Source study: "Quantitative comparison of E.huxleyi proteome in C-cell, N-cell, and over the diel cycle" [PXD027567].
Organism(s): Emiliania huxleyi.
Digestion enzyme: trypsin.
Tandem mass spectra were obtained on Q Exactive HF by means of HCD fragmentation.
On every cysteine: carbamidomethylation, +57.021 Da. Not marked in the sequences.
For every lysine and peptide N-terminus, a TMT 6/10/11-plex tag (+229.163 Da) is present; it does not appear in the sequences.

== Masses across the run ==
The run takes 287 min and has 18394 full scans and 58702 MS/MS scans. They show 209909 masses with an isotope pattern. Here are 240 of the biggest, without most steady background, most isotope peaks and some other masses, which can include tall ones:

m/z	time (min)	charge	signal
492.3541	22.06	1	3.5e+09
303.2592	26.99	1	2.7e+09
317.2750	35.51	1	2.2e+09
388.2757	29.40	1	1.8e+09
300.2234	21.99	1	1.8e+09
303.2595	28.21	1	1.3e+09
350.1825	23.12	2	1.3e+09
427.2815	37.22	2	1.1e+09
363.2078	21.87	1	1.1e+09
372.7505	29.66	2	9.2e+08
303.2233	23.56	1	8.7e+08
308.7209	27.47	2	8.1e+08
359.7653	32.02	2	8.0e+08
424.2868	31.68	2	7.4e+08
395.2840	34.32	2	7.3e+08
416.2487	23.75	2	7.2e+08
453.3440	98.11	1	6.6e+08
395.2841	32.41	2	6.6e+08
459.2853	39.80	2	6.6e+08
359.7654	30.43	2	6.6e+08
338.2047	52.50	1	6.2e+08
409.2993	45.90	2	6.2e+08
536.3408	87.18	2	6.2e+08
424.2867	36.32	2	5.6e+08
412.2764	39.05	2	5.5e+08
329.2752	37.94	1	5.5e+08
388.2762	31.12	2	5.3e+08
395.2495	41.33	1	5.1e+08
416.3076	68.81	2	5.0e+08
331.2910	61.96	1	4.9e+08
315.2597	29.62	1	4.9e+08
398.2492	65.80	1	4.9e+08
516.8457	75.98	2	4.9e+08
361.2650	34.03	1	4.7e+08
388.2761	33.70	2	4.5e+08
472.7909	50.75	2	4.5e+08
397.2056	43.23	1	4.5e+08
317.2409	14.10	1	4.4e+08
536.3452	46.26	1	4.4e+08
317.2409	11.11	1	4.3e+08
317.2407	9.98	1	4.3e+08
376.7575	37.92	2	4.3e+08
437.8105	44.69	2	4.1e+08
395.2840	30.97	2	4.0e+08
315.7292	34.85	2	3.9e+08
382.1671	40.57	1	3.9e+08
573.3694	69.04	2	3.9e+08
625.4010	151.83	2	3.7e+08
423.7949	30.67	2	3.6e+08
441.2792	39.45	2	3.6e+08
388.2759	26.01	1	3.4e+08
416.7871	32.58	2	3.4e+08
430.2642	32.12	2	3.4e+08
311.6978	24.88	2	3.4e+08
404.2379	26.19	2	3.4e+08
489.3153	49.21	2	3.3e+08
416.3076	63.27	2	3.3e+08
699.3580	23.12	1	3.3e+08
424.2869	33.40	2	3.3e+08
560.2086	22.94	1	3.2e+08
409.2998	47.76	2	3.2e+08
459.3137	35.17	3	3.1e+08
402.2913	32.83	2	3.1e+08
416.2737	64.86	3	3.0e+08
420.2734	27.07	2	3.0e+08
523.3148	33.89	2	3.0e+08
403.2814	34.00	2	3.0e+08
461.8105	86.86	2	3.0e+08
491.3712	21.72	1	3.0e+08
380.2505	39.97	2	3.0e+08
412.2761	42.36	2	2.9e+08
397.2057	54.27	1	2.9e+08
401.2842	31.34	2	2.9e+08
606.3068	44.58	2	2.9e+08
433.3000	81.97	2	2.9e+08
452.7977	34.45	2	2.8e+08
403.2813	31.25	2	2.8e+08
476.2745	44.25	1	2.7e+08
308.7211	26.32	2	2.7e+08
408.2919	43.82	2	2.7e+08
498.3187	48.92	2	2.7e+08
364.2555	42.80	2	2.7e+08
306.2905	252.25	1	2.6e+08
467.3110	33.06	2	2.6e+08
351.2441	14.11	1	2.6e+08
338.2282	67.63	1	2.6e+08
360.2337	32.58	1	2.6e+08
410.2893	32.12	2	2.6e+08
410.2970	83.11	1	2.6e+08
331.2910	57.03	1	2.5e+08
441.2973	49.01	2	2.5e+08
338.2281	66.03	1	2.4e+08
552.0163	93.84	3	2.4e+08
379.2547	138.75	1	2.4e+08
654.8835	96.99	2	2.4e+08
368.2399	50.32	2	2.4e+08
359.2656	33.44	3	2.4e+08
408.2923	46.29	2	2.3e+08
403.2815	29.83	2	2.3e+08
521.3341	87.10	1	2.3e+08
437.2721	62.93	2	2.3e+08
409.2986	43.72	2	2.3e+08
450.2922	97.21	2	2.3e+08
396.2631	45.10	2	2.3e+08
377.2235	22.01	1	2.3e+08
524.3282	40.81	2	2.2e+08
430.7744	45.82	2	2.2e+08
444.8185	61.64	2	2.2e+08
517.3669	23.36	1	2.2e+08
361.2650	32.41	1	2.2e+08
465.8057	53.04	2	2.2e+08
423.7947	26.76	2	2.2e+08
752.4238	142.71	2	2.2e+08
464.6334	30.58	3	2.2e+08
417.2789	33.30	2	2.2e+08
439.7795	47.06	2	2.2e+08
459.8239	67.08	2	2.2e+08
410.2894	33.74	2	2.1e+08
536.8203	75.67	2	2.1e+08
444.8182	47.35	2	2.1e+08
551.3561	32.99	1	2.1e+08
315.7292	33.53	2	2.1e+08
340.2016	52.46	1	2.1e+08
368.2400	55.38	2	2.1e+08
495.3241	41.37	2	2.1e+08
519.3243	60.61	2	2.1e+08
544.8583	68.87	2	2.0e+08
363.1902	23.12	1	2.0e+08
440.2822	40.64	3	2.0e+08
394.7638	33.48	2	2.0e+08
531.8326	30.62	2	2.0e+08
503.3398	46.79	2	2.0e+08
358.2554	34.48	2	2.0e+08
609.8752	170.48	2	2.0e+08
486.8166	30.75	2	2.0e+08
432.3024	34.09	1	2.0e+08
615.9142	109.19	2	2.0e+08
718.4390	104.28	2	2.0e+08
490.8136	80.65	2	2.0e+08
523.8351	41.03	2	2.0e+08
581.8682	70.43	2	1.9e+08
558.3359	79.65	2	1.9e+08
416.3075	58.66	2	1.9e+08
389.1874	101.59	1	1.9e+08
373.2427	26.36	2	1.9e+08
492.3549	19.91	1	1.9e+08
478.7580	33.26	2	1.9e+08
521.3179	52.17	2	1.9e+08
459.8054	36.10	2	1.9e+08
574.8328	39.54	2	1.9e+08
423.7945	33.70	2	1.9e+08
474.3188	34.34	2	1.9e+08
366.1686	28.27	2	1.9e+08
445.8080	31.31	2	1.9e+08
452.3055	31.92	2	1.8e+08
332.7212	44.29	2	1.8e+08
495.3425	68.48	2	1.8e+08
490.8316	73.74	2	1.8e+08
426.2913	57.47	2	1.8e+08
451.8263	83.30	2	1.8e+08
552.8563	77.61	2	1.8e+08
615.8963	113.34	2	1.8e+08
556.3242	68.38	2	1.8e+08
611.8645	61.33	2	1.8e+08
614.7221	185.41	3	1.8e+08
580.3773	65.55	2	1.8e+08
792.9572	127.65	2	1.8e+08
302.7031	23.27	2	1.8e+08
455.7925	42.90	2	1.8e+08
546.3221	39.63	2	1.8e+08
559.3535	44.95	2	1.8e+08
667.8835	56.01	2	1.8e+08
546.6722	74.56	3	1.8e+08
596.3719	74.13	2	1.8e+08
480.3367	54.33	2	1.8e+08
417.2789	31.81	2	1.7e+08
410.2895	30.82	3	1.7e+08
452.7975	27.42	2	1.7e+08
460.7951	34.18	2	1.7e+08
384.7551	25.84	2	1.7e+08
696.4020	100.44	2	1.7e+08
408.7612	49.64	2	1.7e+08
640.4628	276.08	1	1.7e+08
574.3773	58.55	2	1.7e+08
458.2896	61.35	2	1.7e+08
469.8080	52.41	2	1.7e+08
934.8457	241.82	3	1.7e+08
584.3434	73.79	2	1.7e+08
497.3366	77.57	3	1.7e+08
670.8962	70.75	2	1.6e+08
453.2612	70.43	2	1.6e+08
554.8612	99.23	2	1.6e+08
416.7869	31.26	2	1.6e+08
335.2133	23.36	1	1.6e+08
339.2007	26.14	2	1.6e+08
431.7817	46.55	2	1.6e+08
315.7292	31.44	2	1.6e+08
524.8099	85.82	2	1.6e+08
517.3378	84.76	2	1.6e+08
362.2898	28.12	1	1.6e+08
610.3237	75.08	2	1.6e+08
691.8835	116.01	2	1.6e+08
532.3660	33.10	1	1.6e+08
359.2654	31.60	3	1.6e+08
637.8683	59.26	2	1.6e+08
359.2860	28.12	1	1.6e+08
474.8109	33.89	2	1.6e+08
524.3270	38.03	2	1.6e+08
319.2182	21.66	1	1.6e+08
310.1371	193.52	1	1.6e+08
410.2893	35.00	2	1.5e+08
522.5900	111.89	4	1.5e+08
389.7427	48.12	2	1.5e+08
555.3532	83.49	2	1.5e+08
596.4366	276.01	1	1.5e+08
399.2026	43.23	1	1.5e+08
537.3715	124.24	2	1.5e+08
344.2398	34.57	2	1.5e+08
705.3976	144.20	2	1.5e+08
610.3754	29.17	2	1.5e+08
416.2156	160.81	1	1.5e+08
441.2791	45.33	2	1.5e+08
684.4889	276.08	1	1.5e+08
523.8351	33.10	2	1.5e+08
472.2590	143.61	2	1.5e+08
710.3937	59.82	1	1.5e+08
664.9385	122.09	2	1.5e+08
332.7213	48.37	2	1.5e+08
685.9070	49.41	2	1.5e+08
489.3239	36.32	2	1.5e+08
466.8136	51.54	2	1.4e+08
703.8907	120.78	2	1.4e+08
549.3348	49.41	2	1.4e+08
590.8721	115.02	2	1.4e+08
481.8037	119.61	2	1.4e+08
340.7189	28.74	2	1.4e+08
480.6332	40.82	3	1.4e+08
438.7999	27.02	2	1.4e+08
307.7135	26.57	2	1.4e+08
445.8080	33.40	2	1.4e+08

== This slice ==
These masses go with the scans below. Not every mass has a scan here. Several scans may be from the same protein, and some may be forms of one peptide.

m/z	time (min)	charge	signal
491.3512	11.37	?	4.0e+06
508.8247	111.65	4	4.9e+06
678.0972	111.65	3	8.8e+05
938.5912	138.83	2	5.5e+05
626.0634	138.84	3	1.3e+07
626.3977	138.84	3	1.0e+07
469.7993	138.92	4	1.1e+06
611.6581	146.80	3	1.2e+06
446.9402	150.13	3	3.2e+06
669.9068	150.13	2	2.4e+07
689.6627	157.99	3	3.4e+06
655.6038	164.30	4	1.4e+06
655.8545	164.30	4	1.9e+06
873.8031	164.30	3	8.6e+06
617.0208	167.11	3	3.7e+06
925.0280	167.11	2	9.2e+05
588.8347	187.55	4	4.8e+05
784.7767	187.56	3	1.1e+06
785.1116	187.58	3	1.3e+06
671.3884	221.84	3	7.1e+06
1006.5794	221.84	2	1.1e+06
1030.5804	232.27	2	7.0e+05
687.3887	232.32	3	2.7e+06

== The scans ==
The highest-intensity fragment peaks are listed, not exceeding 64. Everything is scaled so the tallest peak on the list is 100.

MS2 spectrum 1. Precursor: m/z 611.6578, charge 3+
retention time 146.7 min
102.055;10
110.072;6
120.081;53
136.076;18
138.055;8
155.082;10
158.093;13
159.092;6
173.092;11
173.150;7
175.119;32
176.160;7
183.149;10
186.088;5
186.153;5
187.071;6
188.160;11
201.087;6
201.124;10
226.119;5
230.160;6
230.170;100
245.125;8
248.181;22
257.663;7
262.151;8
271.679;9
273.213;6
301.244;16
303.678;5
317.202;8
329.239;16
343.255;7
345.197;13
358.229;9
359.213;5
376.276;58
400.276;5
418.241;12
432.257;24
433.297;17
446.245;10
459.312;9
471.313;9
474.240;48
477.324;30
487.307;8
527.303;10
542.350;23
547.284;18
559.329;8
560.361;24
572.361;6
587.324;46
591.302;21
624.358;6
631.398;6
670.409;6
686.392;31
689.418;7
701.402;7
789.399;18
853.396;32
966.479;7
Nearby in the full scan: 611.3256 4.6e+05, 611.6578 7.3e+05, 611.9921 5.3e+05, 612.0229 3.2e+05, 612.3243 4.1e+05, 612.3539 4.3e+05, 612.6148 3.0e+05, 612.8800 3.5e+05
Leading candidate: DEIVLSGNDIDAVSR at M+1 - probable, 85%; or DEIVLSGN(+0.98)DIDAVSR - unlikely, 15%
A deamidated peptide is hard to tell from a heavier isotope of the unmodified one.
From: Large ribosomal subunit protein uL6 alpha-beta domain-containing protein (EHUX00137_LOCUS41616, A0A6V2X3H9)
Annotated peaks (first sequence):
230.170,tag ion
474.240,b2
587.324,b3
175.119,y1
686.392,b4
432.257,y4
547.284,y5
345.197,b1
158.093,y1-NH3
446.245,a2
102.055,imm(E)
262.151,y2
317.202,a1
559.329,a3
245.125,y2-NH3

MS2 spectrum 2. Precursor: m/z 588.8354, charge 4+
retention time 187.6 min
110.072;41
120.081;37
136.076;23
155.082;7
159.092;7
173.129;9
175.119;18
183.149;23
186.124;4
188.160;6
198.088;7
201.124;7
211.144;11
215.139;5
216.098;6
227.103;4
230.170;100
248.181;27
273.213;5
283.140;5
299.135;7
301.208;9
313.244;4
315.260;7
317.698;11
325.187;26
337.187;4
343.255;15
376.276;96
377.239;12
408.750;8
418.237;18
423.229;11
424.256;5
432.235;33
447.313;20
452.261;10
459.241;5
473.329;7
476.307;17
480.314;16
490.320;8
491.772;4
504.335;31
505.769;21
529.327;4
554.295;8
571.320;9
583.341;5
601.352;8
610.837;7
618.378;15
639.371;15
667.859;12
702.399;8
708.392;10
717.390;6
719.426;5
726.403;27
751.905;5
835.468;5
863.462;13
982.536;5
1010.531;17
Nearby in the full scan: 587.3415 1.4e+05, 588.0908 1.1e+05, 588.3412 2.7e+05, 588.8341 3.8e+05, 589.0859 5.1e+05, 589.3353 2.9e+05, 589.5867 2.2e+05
Leading candidate: FVYSHFPINVSITNGAK - confident, 99%
From: Large ribosomal subunit protein uL6 alpha-beta domain-containing protein (EHUX00137_LOCUS41616, A0A6V2X3H9)
Annotated peaks:
230.170,tag ion
376.276,y1
110.072,imm(H)
120.081,imm(F)
432.235,b5²⁺
504.335,y3
726.403,b4
325.187,int. PIN
136.076,imm(Y)
183.149,int. PI-CO
505.769,b6²⁺
447.313,y2
1010.531,b6
476.307,b2
618.378,y4
639.371,b3
863.462,b5
667.859,b9²⁺
377.239,b1
423.229,b5-H2O²⁺
211.144,int. PI
708.392,b4-H2O
173.129,int. SI-CO
601.352,y4-NH3
554.295,b7²⁺
702.399,y5-NH3
610.837,b8²⁺
201.124,int. SI
198.088,int. TN-H2O
216.098,int. TN
717.390,b10²⁺
982.536,a6
751.905,b11-H2O²⁺
719.426,y5
835.468,a5
424.256,int. PINV
215.139,int. IT

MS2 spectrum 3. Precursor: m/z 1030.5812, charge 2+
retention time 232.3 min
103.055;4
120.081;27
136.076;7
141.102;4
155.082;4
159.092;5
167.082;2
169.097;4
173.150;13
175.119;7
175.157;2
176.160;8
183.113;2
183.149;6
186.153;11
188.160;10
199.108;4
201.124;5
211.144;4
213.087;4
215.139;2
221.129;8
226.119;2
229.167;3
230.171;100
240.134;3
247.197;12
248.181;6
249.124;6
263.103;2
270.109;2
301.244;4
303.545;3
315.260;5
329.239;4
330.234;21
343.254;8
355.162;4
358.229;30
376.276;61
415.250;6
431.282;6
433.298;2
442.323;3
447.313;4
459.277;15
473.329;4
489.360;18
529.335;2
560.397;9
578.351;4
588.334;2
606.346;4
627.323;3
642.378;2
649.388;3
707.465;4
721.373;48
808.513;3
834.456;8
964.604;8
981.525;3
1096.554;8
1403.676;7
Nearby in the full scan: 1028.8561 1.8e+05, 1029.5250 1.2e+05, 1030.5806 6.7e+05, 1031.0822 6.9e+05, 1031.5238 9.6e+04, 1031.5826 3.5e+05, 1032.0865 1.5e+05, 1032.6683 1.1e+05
Leading candidate: QTFDIFDGVTFAIK - confident, 99%
From: a variant or close relative of Large ribosomal subunit protein uL6 alpha-beta domain-containing protein (EHUX00137_LOCUS41616, A0A6V2X3H9)
Annotated peaks:
230.171,tag ion
376.276,y1
721.373,b4
358.229,b1
120.081,imm(F)
330.234,a1
489.360,y2
459.277,b2
560.397,y3
964.604,y7
221.129,int. TF-CO
1096.554,b7
834.456,b5
249.124,int. TF
431.282,a2
201.124,int. VT
578.351,a3
606.346,b3
707.465,y4
808.513,y5
981.525,b6
263.103,int. FD
588.334,b3-H2O
183.113,int. VT-H2O

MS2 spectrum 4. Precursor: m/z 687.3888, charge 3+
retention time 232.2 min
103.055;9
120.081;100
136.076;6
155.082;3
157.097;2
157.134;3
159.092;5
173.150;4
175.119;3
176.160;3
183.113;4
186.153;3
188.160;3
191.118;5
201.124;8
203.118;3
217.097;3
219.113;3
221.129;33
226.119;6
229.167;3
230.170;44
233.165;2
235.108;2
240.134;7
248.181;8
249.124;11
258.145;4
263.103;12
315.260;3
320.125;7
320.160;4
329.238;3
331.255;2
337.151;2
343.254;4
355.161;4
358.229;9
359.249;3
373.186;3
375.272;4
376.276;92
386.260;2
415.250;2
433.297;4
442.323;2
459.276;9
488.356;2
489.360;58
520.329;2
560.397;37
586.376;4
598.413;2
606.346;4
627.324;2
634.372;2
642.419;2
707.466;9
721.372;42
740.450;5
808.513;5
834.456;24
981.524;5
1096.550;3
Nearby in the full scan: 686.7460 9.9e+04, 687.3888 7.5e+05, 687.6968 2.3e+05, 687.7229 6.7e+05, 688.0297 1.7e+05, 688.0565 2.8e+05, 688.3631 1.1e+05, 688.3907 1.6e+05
Same neutral mass as scan 3, at another charge and at about the same time. Shared peaks include that scan's b5, b6, b7, y1, y2, y3, y4 and y5.
Leading candidate: QTFDIFDGVTFAIK - confident, 99%
From: a variant or close relative of Large ribosomal subunit protein uL6 alpha-beta domain-containing protein (EHUX00137_LOCUS41616, A0A6V2X3H9)
Annotated peaks:
120.081,imm(F)
376.276,y1
489.360,y2
230.170,tag ion
721.372,b4
560.397,y3
221.129,int. TF-CO
834.456,b5
263.103,int. FD
249.124,int. TF
358.229,b1
459.276,b2
707.466,y4
201.124,int. VT
320.125,int. FDG
240.134,int. GVT-H2O
981.524,b6
808.513,y5
191.118,int. FA-CO
258.145,int. GVT
183.113,int. VT-H2O
606.346,b3
320.160,int. TFA
1096.550,b7
359.249,y1-NH3
219.113,int. FA
157.097,int. GV
235.108,int. FD-CO

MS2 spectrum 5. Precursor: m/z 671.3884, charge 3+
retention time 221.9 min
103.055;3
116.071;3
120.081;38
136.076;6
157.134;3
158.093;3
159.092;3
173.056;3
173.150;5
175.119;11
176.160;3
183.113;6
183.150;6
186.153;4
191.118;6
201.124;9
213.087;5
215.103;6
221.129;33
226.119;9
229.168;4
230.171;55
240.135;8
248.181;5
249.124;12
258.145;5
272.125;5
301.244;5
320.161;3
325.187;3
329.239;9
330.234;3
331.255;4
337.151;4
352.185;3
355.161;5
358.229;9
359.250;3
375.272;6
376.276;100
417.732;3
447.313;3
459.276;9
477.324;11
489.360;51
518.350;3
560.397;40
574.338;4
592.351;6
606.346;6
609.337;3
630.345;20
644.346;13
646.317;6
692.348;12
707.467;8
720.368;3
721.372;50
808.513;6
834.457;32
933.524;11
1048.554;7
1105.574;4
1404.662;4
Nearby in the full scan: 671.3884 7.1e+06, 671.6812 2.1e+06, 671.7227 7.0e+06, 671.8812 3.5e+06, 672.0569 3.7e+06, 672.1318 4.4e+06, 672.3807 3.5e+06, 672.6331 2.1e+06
Leading candidate: QTFDIVDGVTFAIK - confident, 99%
From: Large ribosomal subunit protein uL6 alpha-beta domain-containing protein (EHUX00137_LOCUS41616, A0A6V2X3H9)
Annotated peaks:
376.276,y1
230.171,tag ion
489.360,y2
721.372,b4
560.397,y3
120.081,imm(F)
221.129,int. TF-CO
834.457,b5
249.124,int. TF
933.524,b6
201.124,int. VT
358.229,b1
459.276,b2
707.467,y4
240.135,int. GVT-H2O
1048.554,b7
215.103,int. VD
808.513,y5
606.346,b3
183.113,int. VT-H2O
272.125,int. VDG
258.145,int. GVT
1105.574,b8
320.161,int. TFA
173.056,int. DG
330.234,a1
359.250,y1-NH3

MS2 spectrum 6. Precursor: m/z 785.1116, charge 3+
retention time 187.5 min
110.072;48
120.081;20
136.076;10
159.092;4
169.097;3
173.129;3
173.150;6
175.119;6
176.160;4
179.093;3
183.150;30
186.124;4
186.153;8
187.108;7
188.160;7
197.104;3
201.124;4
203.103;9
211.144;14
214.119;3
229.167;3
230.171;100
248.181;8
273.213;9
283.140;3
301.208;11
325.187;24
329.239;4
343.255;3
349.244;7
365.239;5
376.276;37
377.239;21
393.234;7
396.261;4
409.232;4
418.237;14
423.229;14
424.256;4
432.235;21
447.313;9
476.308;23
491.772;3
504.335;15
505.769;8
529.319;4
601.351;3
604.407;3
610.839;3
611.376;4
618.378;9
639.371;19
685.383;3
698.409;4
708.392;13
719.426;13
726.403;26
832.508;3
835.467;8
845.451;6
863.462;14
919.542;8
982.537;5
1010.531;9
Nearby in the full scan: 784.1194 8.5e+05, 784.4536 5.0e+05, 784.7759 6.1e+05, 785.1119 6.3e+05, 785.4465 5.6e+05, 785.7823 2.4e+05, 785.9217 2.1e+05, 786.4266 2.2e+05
Leading candidate: FVYSHFPINVSITNGAK at M+1 - confident, 99%
From: Large ribosomal subunit protein uL6 alpha-beta domain-containing protein (EHUX00137_LOCUS41616, A0A6V2X3H9)
Annotated peaks:
230.171,tag ion
110.072,imm(H)
376.276,y1
183.150,int. PI-CO
726.403,b4
325.187,int. PIN
476.308,b2
432.235,b5²⁺
377.239,b1
120.081,imm(F)
639.371,b3
504.335,y3
423.229,b5-H2O²⁺
211.144,int. PI
863.462,b5
719.426,y5
708.392,b4-H2O
136.076,imm(Y)
618.378,y4
447.313,y2
1010.531,b6
505.769,b6²⁺
835.467,a5
919.542,y7
349.244,a1
187.108,int. VS
845.451,b5-H2O
982.537,a6
611.376,a3
186.124,int. NV-CO
698.409,a4
424.256,int. PINV
201.124,int. SI
169.097,int. VS-H2O
173.129,int. SI-CO
214.119,int. NV
610.839,b8²⁺
601.351,y4-NH3
832.508,y6

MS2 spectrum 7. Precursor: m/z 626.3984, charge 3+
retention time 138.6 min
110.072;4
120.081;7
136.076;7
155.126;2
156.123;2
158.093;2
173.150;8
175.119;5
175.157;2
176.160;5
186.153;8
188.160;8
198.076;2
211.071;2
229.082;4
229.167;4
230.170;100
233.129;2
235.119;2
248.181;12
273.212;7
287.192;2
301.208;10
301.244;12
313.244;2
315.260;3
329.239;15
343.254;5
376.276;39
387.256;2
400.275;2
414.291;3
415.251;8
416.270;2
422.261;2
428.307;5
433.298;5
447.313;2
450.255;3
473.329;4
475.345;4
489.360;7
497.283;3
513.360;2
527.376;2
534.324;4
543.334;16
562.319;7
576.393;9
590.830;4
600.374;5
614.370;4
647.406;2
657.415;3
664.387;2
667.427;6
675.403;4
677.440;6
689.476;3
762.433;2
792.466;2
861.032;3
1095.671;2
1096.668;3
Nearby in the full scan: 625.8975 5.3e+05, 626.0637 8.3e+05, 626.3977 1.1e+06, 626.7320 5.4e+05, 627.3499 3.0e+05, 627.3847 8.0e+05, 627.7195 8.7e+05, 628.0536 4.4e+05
Leading candidate: VVDALKDTTVK at M+1 - confident, 99%
From: Large ribosomal subunit protein uL6 alpha-beta domain-containing protein (EHUX00137_LOCUS41616, A0A6V2X3H9)
Annotated peaks:
230.170,tag ion
376.276,y1
543.334,b3
329.239,b1
301.244,a1
576.393,y3
677.440,y4
667.427,y8²⁺
428.307,b2
600.374,b7²⁺
614.370,b4
475.345,y2
657.415,int. DALK
792.466,y5

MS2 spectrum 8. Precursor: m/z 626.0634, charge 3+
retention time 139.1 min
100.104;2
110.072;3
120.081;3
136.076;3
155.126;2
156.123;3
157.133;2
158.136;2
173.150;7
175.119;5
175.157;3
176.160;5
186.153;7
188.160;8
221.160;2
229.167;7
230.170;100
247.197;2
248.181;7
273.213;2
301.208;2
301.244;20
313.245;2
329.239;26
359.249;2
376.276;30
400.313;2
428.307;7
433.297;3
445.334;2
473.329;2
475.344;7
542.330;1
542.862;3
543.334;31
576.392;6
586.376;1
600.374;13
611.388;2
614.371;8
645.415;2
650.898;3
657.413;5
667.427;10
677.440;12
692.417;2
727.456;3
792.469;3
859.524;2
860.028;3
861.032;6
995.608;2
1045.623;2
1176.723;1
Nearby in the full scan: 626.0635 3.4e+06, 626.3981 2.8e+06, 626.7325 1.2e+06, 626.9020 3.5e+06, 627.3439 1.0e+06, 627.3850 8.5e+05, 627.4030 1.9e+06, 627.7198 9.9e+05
Leading candidate: VVDALKDTTVK - confident, 99%
From: Large ribosomal subunit protein uL6 alpha-beta domain-containing protein (EHUX00137_LOCUS41616, A0A6V2X3H9)
Annotated peaks:
230.170,tag ion
543.334,b3
376.276,y1
329.239,b1
301.244,a1
600.374,b7²⁺
677.440,y4
667.427,y8²⁺
614.371,b4
475.344,y2
428.307,b2
576.392,y3
657.413,int. DALK
792.469,y5
542.862,b6²⁺
727.456,b5
650.898,b8²⁺
400.313,a2
692.417,b9-H2O²⁺
359.249,y1-NH3
586.376,a4

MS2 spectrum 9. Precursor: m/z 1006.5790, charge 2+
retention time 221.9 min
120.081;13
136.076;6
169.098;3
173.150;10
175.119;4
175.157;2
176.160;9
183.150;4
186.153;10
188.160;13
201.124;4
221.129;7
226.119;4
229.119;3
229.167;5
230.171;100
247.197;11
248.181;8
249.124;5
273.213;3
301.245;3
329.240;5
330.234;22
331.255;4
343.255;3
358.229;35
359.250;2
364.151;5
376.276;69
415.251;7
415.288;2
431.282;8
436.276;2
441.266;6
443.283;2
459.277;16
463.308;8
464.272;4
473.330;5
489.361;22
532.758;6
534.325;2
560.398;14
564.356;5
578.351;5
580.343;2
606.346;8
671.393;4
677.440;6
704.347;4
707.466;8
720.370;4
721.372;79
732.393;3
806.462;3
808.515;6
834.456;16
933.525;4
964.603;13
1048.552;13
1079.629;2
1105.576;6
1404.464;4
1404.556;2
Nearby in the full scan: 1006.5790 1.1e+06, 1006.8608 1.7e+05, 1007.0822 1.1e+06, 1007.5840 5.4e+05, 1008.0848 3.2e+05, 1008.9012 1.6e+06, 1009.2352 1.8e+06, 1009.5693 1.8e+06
The same neutral mass as scan 5, in a different charge state and at about the same time. Recurring here: scan 5's b6, b7, b8, y1, y2, y3, y4 and y5.
Leading candidate: QTFDIVDGVTFAIK - confident, 99%
From: Large ribosomal subunit protein uL6 alpha-beta domain-containing protein (EHUX00137_LOCUS41616, A0A6V2X3H9)
Annotated peaks:
230.171,tag ion
721.372,b4
376.276,y1
358.229,b1
489.361,y2
330.234,a1
459.277,b2
834.456,b5
560.398,y3
120.081,imm(F)
964.603,y7
1048.552,b7
606.346,b3
431.282,a2
707.466,y4
221.129,int. TF-CO
808.515,y5
441.266,b2-H2O
1105.576,b8
364.151,int. TFD
249.124,int. TF
578.351,a3
704.347,b4-NH3
201.124,int. VT
933.525,b6
229.119,int. DI
806.462,a5
359.250,y1-NH3
1079.629,y8

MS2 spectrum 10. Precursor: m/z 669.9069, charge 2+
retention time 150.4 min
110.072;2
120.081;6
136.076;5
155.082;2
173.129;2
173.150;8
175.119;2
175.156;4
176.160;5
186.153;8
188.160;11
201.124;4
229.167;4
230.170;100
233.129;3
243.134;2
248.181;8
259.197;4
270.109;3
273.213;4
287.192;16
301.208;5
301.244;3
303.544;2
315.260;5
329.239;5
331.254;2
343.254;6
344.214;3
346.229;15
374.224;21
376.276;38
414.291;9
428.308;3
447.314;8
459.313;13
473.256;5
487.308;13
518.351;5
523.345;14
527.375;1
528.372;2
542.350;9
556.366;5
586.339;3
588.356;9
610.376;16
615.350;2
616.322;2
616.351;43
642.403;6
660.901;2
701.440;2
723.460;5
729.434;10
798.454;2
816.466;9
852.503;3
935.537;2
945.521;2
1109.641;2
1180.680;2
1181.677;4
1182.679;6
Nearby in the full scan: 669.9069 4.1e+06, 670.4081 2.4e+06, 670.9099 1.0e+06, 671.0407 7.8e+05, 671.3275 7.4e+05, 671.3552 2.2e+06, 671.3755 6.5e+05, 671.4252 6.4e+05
Leading candidate: GSLELSFK - confident, 99%
From: Large ribosomal subunit protein uL6 alpha-beta domain-containing protein (EHUX00137_LOCUS41616, A0A6V2X3H9)
Annotated peaks:
230.170,tag ion
616.351,b4
376.276,y1
374.224,b2
610.376,y3
287.192,b1
346.229,a2
523.345,y2
459.313,a3
487.308,b3
729.434,b5
816.466,b6
588.356,a4
120.081,imm(F)
723.460,y4
259.197,a1
201.124,int. SL
852.503,y5
660.901,precursor-H2O²⁺
798.454,b6-H2O
173.129,int. SL-CO
701.440,a5
243.134,int. LE
945.521,b7-H2O

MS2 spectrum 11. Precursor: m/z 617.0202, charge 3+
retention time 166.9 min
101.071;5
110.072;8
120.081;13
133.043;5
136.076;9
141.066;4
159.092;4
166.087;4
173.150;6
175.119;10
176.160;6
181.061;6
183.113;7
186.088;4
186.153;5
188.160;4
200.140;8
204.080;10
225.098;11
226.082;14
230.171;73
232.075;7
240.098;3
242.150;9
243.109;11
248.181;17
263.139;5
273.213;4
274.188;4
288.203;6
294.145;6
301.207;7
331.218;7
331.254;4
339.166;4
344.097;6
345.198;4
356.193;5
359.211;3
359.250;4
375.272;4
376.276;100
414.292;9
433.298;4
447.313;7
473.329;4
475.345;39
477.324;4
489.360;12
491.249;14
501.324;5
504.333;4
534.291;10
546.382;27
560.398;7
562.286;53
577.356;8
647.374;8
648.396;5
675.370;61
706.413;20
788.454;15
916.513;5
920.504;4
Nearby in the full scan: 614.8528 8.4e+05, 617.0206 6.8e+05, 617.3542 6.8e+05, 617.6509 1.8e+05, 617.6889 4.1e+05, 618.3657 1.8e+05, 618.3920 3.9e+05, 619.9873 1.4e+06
Leading candidate: TCALIQNICAVK - confident, 99%
From: Large ribosomal subunit protein uL6 alpha-beta domain-containing protein (EHUX00137_LOCUS41616, A0A6V2X3H9)
Annotated peaks:
376.276,y1
230.171,tag ion
675.370,b4
562.286,b3
475.345,y2
546.382,y3
706.413,y4
788.454,b5
491.249,b2
243.109,int. QN
534.291,a3
204.080,int. CA-CO
242.150,int. IQ
647.374,a4
331.218,b1
232.075,int. CA
101.071,imm(Q)
916.513,b6
356.193,int. IQN
133.043,imm(C(cam))
345.198,y4-NH3²⁺
359.250,y1-NH3

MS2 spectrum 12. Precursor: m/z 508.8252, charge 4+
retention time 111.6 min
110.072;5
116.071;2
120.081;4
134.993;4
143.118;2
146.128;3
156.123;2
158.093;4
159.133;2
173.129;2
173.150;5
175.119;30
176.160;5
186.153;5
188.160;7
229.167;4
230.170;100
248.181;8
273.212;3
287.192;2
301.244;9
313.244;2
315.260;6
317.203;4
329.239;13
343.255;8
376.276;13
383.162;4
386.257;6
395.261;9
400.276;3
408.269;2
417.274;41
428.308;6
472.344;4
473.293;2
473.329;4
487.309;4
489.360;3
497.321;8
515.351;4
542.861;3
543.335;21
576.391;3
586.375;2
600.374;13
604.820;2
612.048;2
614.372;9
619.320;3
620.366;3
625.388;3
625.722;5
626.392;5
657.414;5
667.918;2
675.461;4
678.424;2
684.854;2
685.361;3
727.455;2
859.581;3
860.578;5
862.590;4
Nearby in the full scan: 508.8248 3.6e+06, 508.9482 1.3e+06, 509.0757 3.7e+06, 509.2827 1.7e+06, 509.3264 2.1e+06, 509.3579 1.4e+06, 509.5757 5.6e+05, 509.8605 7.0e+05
Relative to scan 8, this peptide measures about 156.10 Da heavier. The peaks in common include scan 8's b1, b2, b3, b4, b5, b6²⁺ and b7²⁺.
Leading candidate: VVDALKDTTVKR - confident, 99%
From: Large ribosomal subunit protein uL6 alpha-beta domain-containing protein (EHUX00137_LOCUS41616, A0A6V2X3H9)
Annotated peaks:
230.170,tag ion
417.274,y5²⁺
175.119,y1
543.335,b3
600.374,b7²⁺
329.239,b1
301.244,a1
614.372,b4
497.321,y9³⁺
428.308,b2
657.414,int. DALK
158.093,y1-NH3
515.351,y2-NH3
542.861,b6²⁺
408.269,y5-H2O²⁺
727.455,b5
586.375,a4

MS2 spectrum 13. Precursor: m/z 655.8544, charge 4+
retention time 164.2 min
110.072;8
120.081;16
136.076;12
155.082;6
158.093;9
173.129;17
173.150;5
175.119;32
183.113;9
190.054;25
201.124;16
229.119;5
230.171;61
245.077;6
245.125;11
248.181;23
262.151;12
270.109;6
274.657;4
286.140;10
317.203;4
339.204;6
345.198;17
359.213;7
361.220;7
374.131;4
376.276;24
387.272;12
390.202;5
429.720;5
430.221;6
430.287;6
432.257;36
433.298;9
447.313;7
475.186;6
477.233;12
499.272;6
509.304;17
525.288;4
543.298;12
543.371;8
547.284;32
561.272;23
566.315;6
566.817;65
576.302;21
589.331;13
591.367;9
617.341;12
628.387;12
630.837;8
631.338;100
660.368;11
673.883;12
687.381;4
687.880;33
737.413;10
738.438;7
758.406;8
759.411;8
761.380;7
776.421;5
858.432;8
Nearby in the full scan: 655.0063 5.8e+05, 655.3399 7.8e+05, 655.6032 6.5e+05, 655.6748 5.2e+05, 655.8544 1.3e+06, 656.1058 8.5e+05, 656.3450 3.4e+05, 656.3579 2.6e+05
Leading candidate: SEDVKDEIVLSGNDIDAVSR at M+1 - confident, 99%
From: Large ribosomal subunit protein uL6 alpha-beta domain-containing protein (EHUX00137_LOCUS41616, A0A6V2X3H9)
Annotated peaks:
631.338,b7²⁺
566.817,b6²⁺
230.171,tag ion
432.257,y4
687.880,b8²⁺
175.119,y1
547.284,y5
561.272,b3
173.129,int. LS-CO
509.304,b5²⁺
201.124,int. LS
262.151,y2
245.125,y2-NH3
660.368,y6
737.413,b9²⁺
286.140,int. DAV
183.113,int. LS-H2O
158.093,y1-NH3
361.220,y3
245.077,int. ED
229.119,int. DI
374.131,int. SGND
317.203,b1

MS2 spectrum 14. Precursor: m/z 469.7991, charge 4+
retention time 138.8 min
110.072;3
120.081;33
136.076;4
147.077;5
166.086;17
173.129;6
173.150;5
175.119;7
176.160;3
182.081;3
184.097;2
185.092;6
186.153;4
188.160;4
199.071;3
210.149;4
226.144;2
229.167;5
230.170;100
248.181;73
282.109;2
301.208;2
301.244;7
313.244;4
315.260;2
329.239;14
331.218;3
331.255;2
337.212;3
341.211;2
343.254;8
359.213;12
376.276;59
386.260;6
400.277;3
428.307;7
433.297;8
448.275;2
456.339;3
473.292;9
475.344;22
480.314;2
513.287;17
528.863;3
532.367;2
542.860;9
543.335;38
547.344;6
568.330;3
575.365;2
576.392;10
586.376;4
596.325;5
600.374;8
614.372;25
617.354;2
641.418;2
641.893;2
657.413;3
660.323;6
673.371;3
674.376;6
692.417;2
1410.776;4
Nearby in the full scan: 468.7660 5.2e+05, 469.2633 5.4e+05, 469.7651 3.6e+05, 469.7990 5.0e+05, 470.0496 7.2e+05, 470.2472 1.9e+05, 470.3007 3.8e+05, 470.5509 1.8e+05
Same neutral mass as scan 8, in a different charge state and at about the same time. The peaks in common include that scan's b2, b3, b4, b6²⁺, b7²⁺, y1, y2 and y3.
Leading candidate: VVDALKDTTVK - confident, 99%
From: Large ribosomal subunit protein uL6 alpha-beta domain-containing protein (EHUX00137_LOCUS41616, A0A6V2X3H9)
Annotated peaks:
230.170,tag ion
376.276,y1
543.335,b3
614.372,b4
475.344,y2
329.239,b1
576.392,y3
542.860,b6²⁺
600.374,b7²⁺
428.307,b2
301.244,a1
586.376,a4
657.413,int. DALK
641.893,b8-H2O²⁺
575.365,y6²⁺
692.417,b9-H2O²⁺

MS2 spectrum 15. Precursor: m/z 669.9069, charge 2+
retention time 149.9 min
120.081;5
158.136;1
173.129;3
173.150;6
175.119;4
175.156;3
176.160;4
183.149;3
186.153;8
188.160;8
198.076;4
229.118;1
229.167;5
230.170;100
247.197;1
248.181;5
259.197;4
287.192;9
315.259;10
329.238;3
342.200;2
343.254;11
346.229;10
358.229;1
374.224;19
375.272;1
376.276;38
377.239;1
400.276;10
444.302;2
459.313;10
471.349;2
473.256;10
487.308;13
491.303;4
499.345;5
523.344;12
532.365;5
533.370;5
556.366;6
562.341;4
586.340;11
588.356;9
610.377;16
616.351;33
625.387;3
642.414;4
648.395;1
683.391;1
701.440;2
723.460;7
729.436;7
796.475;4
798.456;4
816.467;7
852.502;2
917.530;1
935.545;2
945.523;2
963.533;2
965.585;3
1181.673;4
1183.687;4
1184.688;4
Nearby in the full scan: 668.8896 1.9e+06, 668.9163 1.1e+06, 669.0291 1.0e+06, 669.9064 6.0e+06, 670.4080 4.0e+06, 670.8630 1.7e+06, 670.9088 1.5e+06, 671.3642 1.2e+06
Same precursor as scan 10. Shared peaks include that scan's b4, b5, b6, y1, y2, y3, y4 and y5.
Leading candidate: GSLELSFK - confident, 99%
From: Large ribosomal subunit protein uL6 alpha-beta domain-containing protein (EHUX00137_LOCUS41616, A0A6V2X3H9)
Annotated peaks:
230.170,tag ion
376.276,y1
616.351,b4
374.224,b2
610.377,y3
487.308,b3
523.344,y2
459.313,a3
346.229,a2
588.356,a4
287.192,b1
729.436,b5
723.460,y4
816.467,b6
120.081,imm(F)
259.197,a1
798.456,b6-H2O
965.585,y6
701.440,a5
852.502,y5
963.533,b7
945.523,b7-H2O
935.545,a7

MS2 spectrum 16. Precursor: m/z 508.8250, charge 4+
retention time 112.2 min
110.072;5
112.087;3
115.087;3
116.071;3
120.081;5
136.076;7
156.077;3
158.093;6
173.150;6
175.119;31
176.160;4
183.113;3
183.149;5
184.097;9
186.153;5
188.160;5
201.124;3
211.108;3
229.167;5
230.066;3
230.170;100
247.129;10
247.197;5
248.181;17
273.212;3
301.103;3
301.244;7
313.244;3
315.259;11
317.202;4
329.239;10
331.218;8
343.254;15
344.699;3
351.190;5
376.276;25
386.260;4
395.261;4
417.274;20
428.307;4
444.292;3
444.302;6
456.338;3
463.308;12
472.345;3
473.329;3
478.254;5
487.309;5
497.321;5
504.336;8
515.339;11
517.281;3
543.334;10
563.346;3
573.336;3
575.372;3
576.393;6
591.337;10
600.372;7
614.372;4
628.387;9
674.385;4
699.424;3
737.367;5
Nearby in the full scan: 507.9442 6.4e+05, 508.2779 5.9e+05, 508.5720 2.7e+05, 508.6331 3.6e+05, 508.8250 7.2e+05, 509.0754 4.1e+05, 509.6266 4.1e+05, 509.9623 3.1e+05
Same precursor as scan 12. Shared peaks include scan 12's b1, b2, b3, b4, b7²⁺, y1, y5²⁺ and y9³⁺.
Leading candidate: VVDALKDTTVKR - confident, 98%
From: Large ribosomal subunit protein uL6 alpha-beta domain-containing protein (EHUX00137_LOCUS41616, A0A6V2X3H9)
Annotated peaks:
230.170,tag ion
175.119,y1
417.274,y5²⁺
515.339,a3
543.334,b3
329.239,b1
301.244,a1
600.372,b7²⁺
158.093,y1-NH3
497.321,y9³⁺
428.307,b2
614.372,b4
112.087,imm(R-NH3)

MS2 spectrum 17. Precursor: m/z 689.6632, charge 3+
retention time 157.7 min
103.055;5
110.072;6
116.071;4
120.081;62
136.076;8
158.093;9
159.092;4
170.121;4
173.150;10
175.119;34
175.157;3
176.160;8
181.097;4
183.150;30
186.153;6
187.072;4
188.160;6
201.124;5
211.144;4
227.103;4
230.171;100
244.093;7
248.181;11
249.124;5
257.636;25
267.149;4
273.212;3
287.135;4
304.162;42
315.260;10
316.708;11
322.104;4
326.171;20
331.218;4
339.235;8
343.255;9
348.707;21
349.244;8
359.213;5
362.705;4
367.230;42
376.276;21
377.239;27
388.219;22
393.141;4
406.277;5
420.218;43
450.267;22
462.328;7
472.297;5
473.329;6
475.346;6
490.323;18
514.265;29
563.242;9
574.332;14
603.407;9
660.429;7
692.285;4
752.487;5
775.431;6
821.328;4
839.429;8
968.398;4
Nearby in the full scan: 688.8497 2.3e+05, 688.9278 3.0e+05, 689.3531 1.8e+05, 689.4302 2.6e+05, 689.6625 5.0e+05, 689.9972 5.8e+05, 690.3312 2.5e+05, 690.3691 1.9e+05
Leading candidate: HM(+15.99)PIDIFFEEGSDER - confident, 99%
From: Large ribosomal subunit protein uL6 alpha-beta domain-containing protein (EHUX00137_LOCUS41616, A0A6V2X3H9)
Annotated peaks:
230.171,tag ion
120.081,imm(F)
420.218,b5²⁺
304.162,y2
367.230,b1
175.119,y1
514.265,b2
257.636,b2²⁺
450.267,b2-CH4SO
326.171,int. PID
158.093,y1-NH3
563.242,y5
339.235,a1
839.429,b5
775.431,b5-CH4SO
110.072,imm(H)
362.705,b4²⁺
692.285,y6
821.328,y7
968.398,y8
287.135,y2-NH3

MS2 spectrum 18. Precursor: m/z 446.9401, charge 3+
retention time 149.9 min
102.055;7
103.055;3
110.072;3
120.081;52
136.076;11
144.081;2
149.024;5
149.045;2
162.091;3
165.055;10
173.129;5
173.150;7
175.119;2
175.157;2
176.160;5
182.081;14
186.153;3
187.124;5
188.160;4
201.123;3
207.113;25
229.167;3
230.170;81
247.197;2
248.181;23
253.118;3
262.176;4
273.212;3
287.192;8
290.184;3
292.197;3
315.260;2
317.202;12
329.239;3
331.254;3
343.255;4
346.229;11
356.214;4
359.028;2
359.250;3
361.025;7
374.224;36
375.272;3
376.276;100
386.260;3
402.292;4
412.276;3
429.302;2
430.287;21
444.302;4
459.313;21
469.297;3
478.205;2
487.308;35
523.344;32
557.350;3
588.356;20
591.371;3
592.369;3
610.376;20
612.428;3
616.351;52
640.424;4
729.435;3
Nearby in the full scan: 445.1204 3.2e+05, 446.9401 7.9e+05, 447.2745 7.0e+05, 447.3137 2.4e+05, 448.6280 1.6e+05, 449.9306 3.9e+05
Same neutral mass as scan 10, in a different charge state. Shared peaks include that scan's b1, b2, b3, b4, b5, y1, y2 and y3.
Leading candidate: GSLELSFK - confident, 99%
From: Large ribosomal subunit protein uL6 alpha-beta domain-containing protein (EHUX00137_LOCUS41616, A0A6V2X3H9)
Annotated peaks:
376.276,y1
230.170,tag ion
616.351,b4
120.081,imm(F)
374.224,b2
487.308,b3
523.344,y2
459.313,a3
588.356,a4
610.376,y3
346.229,a2
287.192,b1
102.055,imm(E)
173.129,int. SL-CO
262.176,y2²⁺
356.214,b2-H2O
359.250,y1-NH3
469.297,b3-H2O
201.123,int. SL
729.435,b5
592.369,y3-H2O

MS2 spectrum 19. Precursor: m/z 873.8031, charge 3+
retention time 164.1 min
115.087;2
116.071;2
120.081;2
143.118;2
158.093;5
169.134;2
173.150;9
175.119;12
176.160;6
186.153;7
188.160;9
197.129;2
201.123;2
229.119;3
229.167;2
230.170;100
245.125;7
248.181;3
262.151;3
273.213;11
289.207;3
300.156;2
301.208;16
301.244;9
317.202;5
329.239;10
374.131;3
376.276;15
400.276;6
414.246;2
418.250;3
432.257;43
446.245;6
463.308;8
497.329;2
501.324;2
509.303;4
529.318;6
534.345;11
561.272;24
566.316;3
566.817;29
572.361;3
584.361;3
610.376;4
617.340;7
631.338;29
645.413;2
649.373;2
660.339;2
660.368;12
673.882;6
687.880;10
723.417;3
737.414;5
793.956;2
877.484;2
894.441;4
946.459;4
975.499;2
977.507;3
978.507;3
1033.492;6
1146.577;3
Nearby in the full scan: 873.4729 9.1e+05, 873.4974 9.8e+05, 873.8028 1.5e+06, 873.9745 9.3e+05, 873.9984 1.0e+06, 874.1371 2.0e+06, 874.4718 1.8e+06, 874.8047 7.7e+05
Leading candidate: SEDVKDEIVLSGNDIDAVSR - confident, 99%
From: Large ribosomal subunit protein uL6 alpha-beta domain-containing protein (EHUX00137_LOCUS41616, A0A6V2X3H9)
Annotated peaks:
230.170,tag ion
432.257,y4
566.817,b6²⁺
631.338,b7²⁺
561.272,b3
660.368,y6
175.119,y1
687.880,b8²⁺
245.125,y2-NH3
446.245,b2
1033.492,y10
737.414,b9²⁺
317.202,b1
158.093,y1-NH3
509.303,b5²⁺
946.459,y9
572.361,int. DVK
1146.577,y11
289.207,a1
374.131,int. SGND
418.250,a2
229.119,int. DI
262.151,y2
201.123,int. LS
300.156,int. IDA
660.339,b4
793.956,b10²⁺
414.246,y4-H2O

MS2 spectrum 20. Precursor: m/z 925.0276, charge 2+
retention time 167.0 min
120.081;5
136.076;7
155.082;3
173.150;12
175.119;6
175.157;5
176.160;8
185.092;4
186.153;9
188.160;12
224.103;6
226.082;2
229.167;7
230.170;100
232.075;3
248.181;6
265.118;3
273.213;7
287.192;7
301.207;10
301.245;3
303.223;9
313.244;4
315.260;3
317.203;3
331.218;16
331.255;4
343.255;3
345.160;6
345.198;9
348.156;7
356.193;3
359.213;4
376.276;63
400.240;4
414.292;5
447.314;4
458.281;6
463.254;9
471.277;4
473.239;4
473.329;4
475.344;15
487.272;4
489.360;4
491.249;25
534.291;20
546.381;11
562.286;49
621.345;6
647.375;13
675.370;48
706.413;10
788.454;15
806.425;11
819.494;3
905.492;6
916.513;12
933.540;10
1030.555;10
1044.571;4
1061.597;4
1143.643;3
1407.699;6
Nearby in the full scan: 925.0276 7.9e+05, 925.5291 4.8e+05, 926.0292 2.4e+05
The same neutral mass as scan 11, in a different charge state and at about the same time. Shared peaks include that scan's b3, b4, b5, b6, y1, y2, y3 and y4.
Leading candidate: TCALIQNICAVK - confident, 99%
From: Large ribosomal subunit protein uL6 alpha-beta domain-containing protein (EHUX00137_LOCUS41616, A0A6V2X3H9)
Annotated peaks:
230.170,tag ion
376.276,y1
562.286,b3
675.370,b4
491.249,b2
534.291,a3
331.218,b1
475.344,y2
788.454,b5
647.375,a4
916.513,b6
546.381,y3
1030.555,b7
933.540,y6
706.413,y4
463.254,a2
303.223,a1
345.160,int. CAL
473.239,b2-H2O
1061.597,y7
1044.571,y7-NH3
819.494,y5
232.075,int. CA
356.193,int. IQN
1143.643,b8

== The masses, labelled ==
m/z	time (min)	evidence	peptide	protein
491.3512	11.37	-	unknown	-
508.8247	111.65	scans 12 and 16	VVDALKDTTVKR	Large ribosomal subunit protein uL6 alpha-beta domain-containing protein (A0A6V2X3H9)
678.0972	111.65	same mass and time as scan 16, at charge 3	VVDALKDTTVKR	Large ribosomal subunit protein uL6 alpha-beta domain-containing protein (A0A6V2X3H9)
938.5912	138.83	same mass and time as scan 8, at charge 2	VVDALKDTTVK	Large ribosomal subunit protein uL6 alpha-beta domain-containing protein (A0A6V2X3H9)
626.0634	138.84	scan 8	VVDALKDTTVK	Large ribosomal subunit protein uL6 alpha-beta domain-containing protein (A0A6V2X3H9)
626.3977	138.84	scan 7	VVDALKDTTVK at M+1	Large ribosomal subunit protein uL6 alpha-beta domain-containing protein (A0A6V2X3H9)
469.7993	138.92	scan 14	VVDALKDTTVK	Large ribosomal subunit protein uL6 alpha-beta domain-containing protein (A0A6V2X3H9)
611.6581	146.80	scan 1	DEIVLSGNDIDAVSR at M+1	Large ribosomal subunit protein uL6 alpha-beta domain-containing protein (A0A6V2X3H9)
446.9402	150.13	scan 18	GSLELSFK	Large ribosomal subunit protein uL6 alpha-beta domain-containing protein (A0A6V2X3H9)
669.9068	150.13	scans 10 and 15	GSLELSFK	Large ribosomal subunit protein uL6 alpha-beta domain-containing protein (A0A6V2X3H9)
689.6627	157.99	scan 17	HM(+15.99)PIDIFFEEGSDER	Large ribosomal subunit protein uL6 alpha-beta domain-containing protein (A0A6V2X3H9)
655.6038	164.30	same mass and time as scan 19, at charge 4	SEDVKDEIVLSGNDIDAVSR	Large ribosomal subunit protein uL6 alpha-beta domain-containing protein (A0A6V2X3H9)
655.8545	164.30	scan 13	SEDVKDEIVLSGNDIDAVSR at M+1	Large ribosomal subunit protein uL6 alpha-beta domain-containing protein (A0A6V2X3H9)
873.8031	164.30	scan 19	SEDVKDEIVLSGNDIDAVSR	Large ribosomal subunit protein uL6 alpha-beta domain-containing protein (A0A6V2X3H9)
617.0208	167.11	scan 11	TCALIQNICAVK	Large ribosomal subunit protein uL6 alpha-beta domain-containing protein (A0A6V2X3H9)
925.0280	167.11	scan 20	TCALIQNICAVK	Large ribosomal subunit protein uL6 alpha-beta domain-containing protein (A0A6V2X3H9)
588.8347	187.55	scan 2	FVYSHFPINVSITNGAK	Large ribosomal subunit protein uL6 alpha-beta domain-containing protein (A0A6V2X3H9)
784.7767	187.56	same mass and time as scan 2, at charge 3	FVYSHFPINVSITNGAK	Large ribosomal subunit protein uL6 alpha-beta domain-containing protein (A0A6V2X3H9)
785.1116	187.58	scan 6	FVYSHFPINVSITNGAK at M+1	Large ribosomal subunit protein uL6 alpha-beta domain-containing protein (A0A6V2X3H9)
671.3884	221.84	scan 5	QTFDIVDGVTFAIK	Large ribosomal subunit protein uL6 alpha-beta domain-containing protein (A0A6V2X3H9)
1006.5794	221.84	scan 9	QTFDIVDGVTFAIK	Large ribosomal subunit protein uL6 alpha-beta domain-containing protein (A0A6V2X3H9)
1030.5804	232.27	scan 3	QTFDIFDGVTFAIK	a variant or close relative of Large ribosomal subunit protein uL6 alpha-beta domain-containing protein (A0A6V2X3H9)
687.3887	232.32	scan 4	QTFDIFDGVTFAIK	a variant or close relative of Large ribosomal subunit protein uL6 alpha-beta domain-containing protein (A0A6V2X3H9)

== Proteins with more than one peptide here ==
- Scans 1, 2, 3, 4, 5, 6, 7, 8, 9, 10, 11, 12, 13, 14, 15, 16, 17, 18, 19 and 20: 10 peptides of Large ribosomal subunit protein uL6 alpha-beta domain-containing protein (EHUX00137_LOCUS41616, A0A6V2X3H9) or of its close relatives.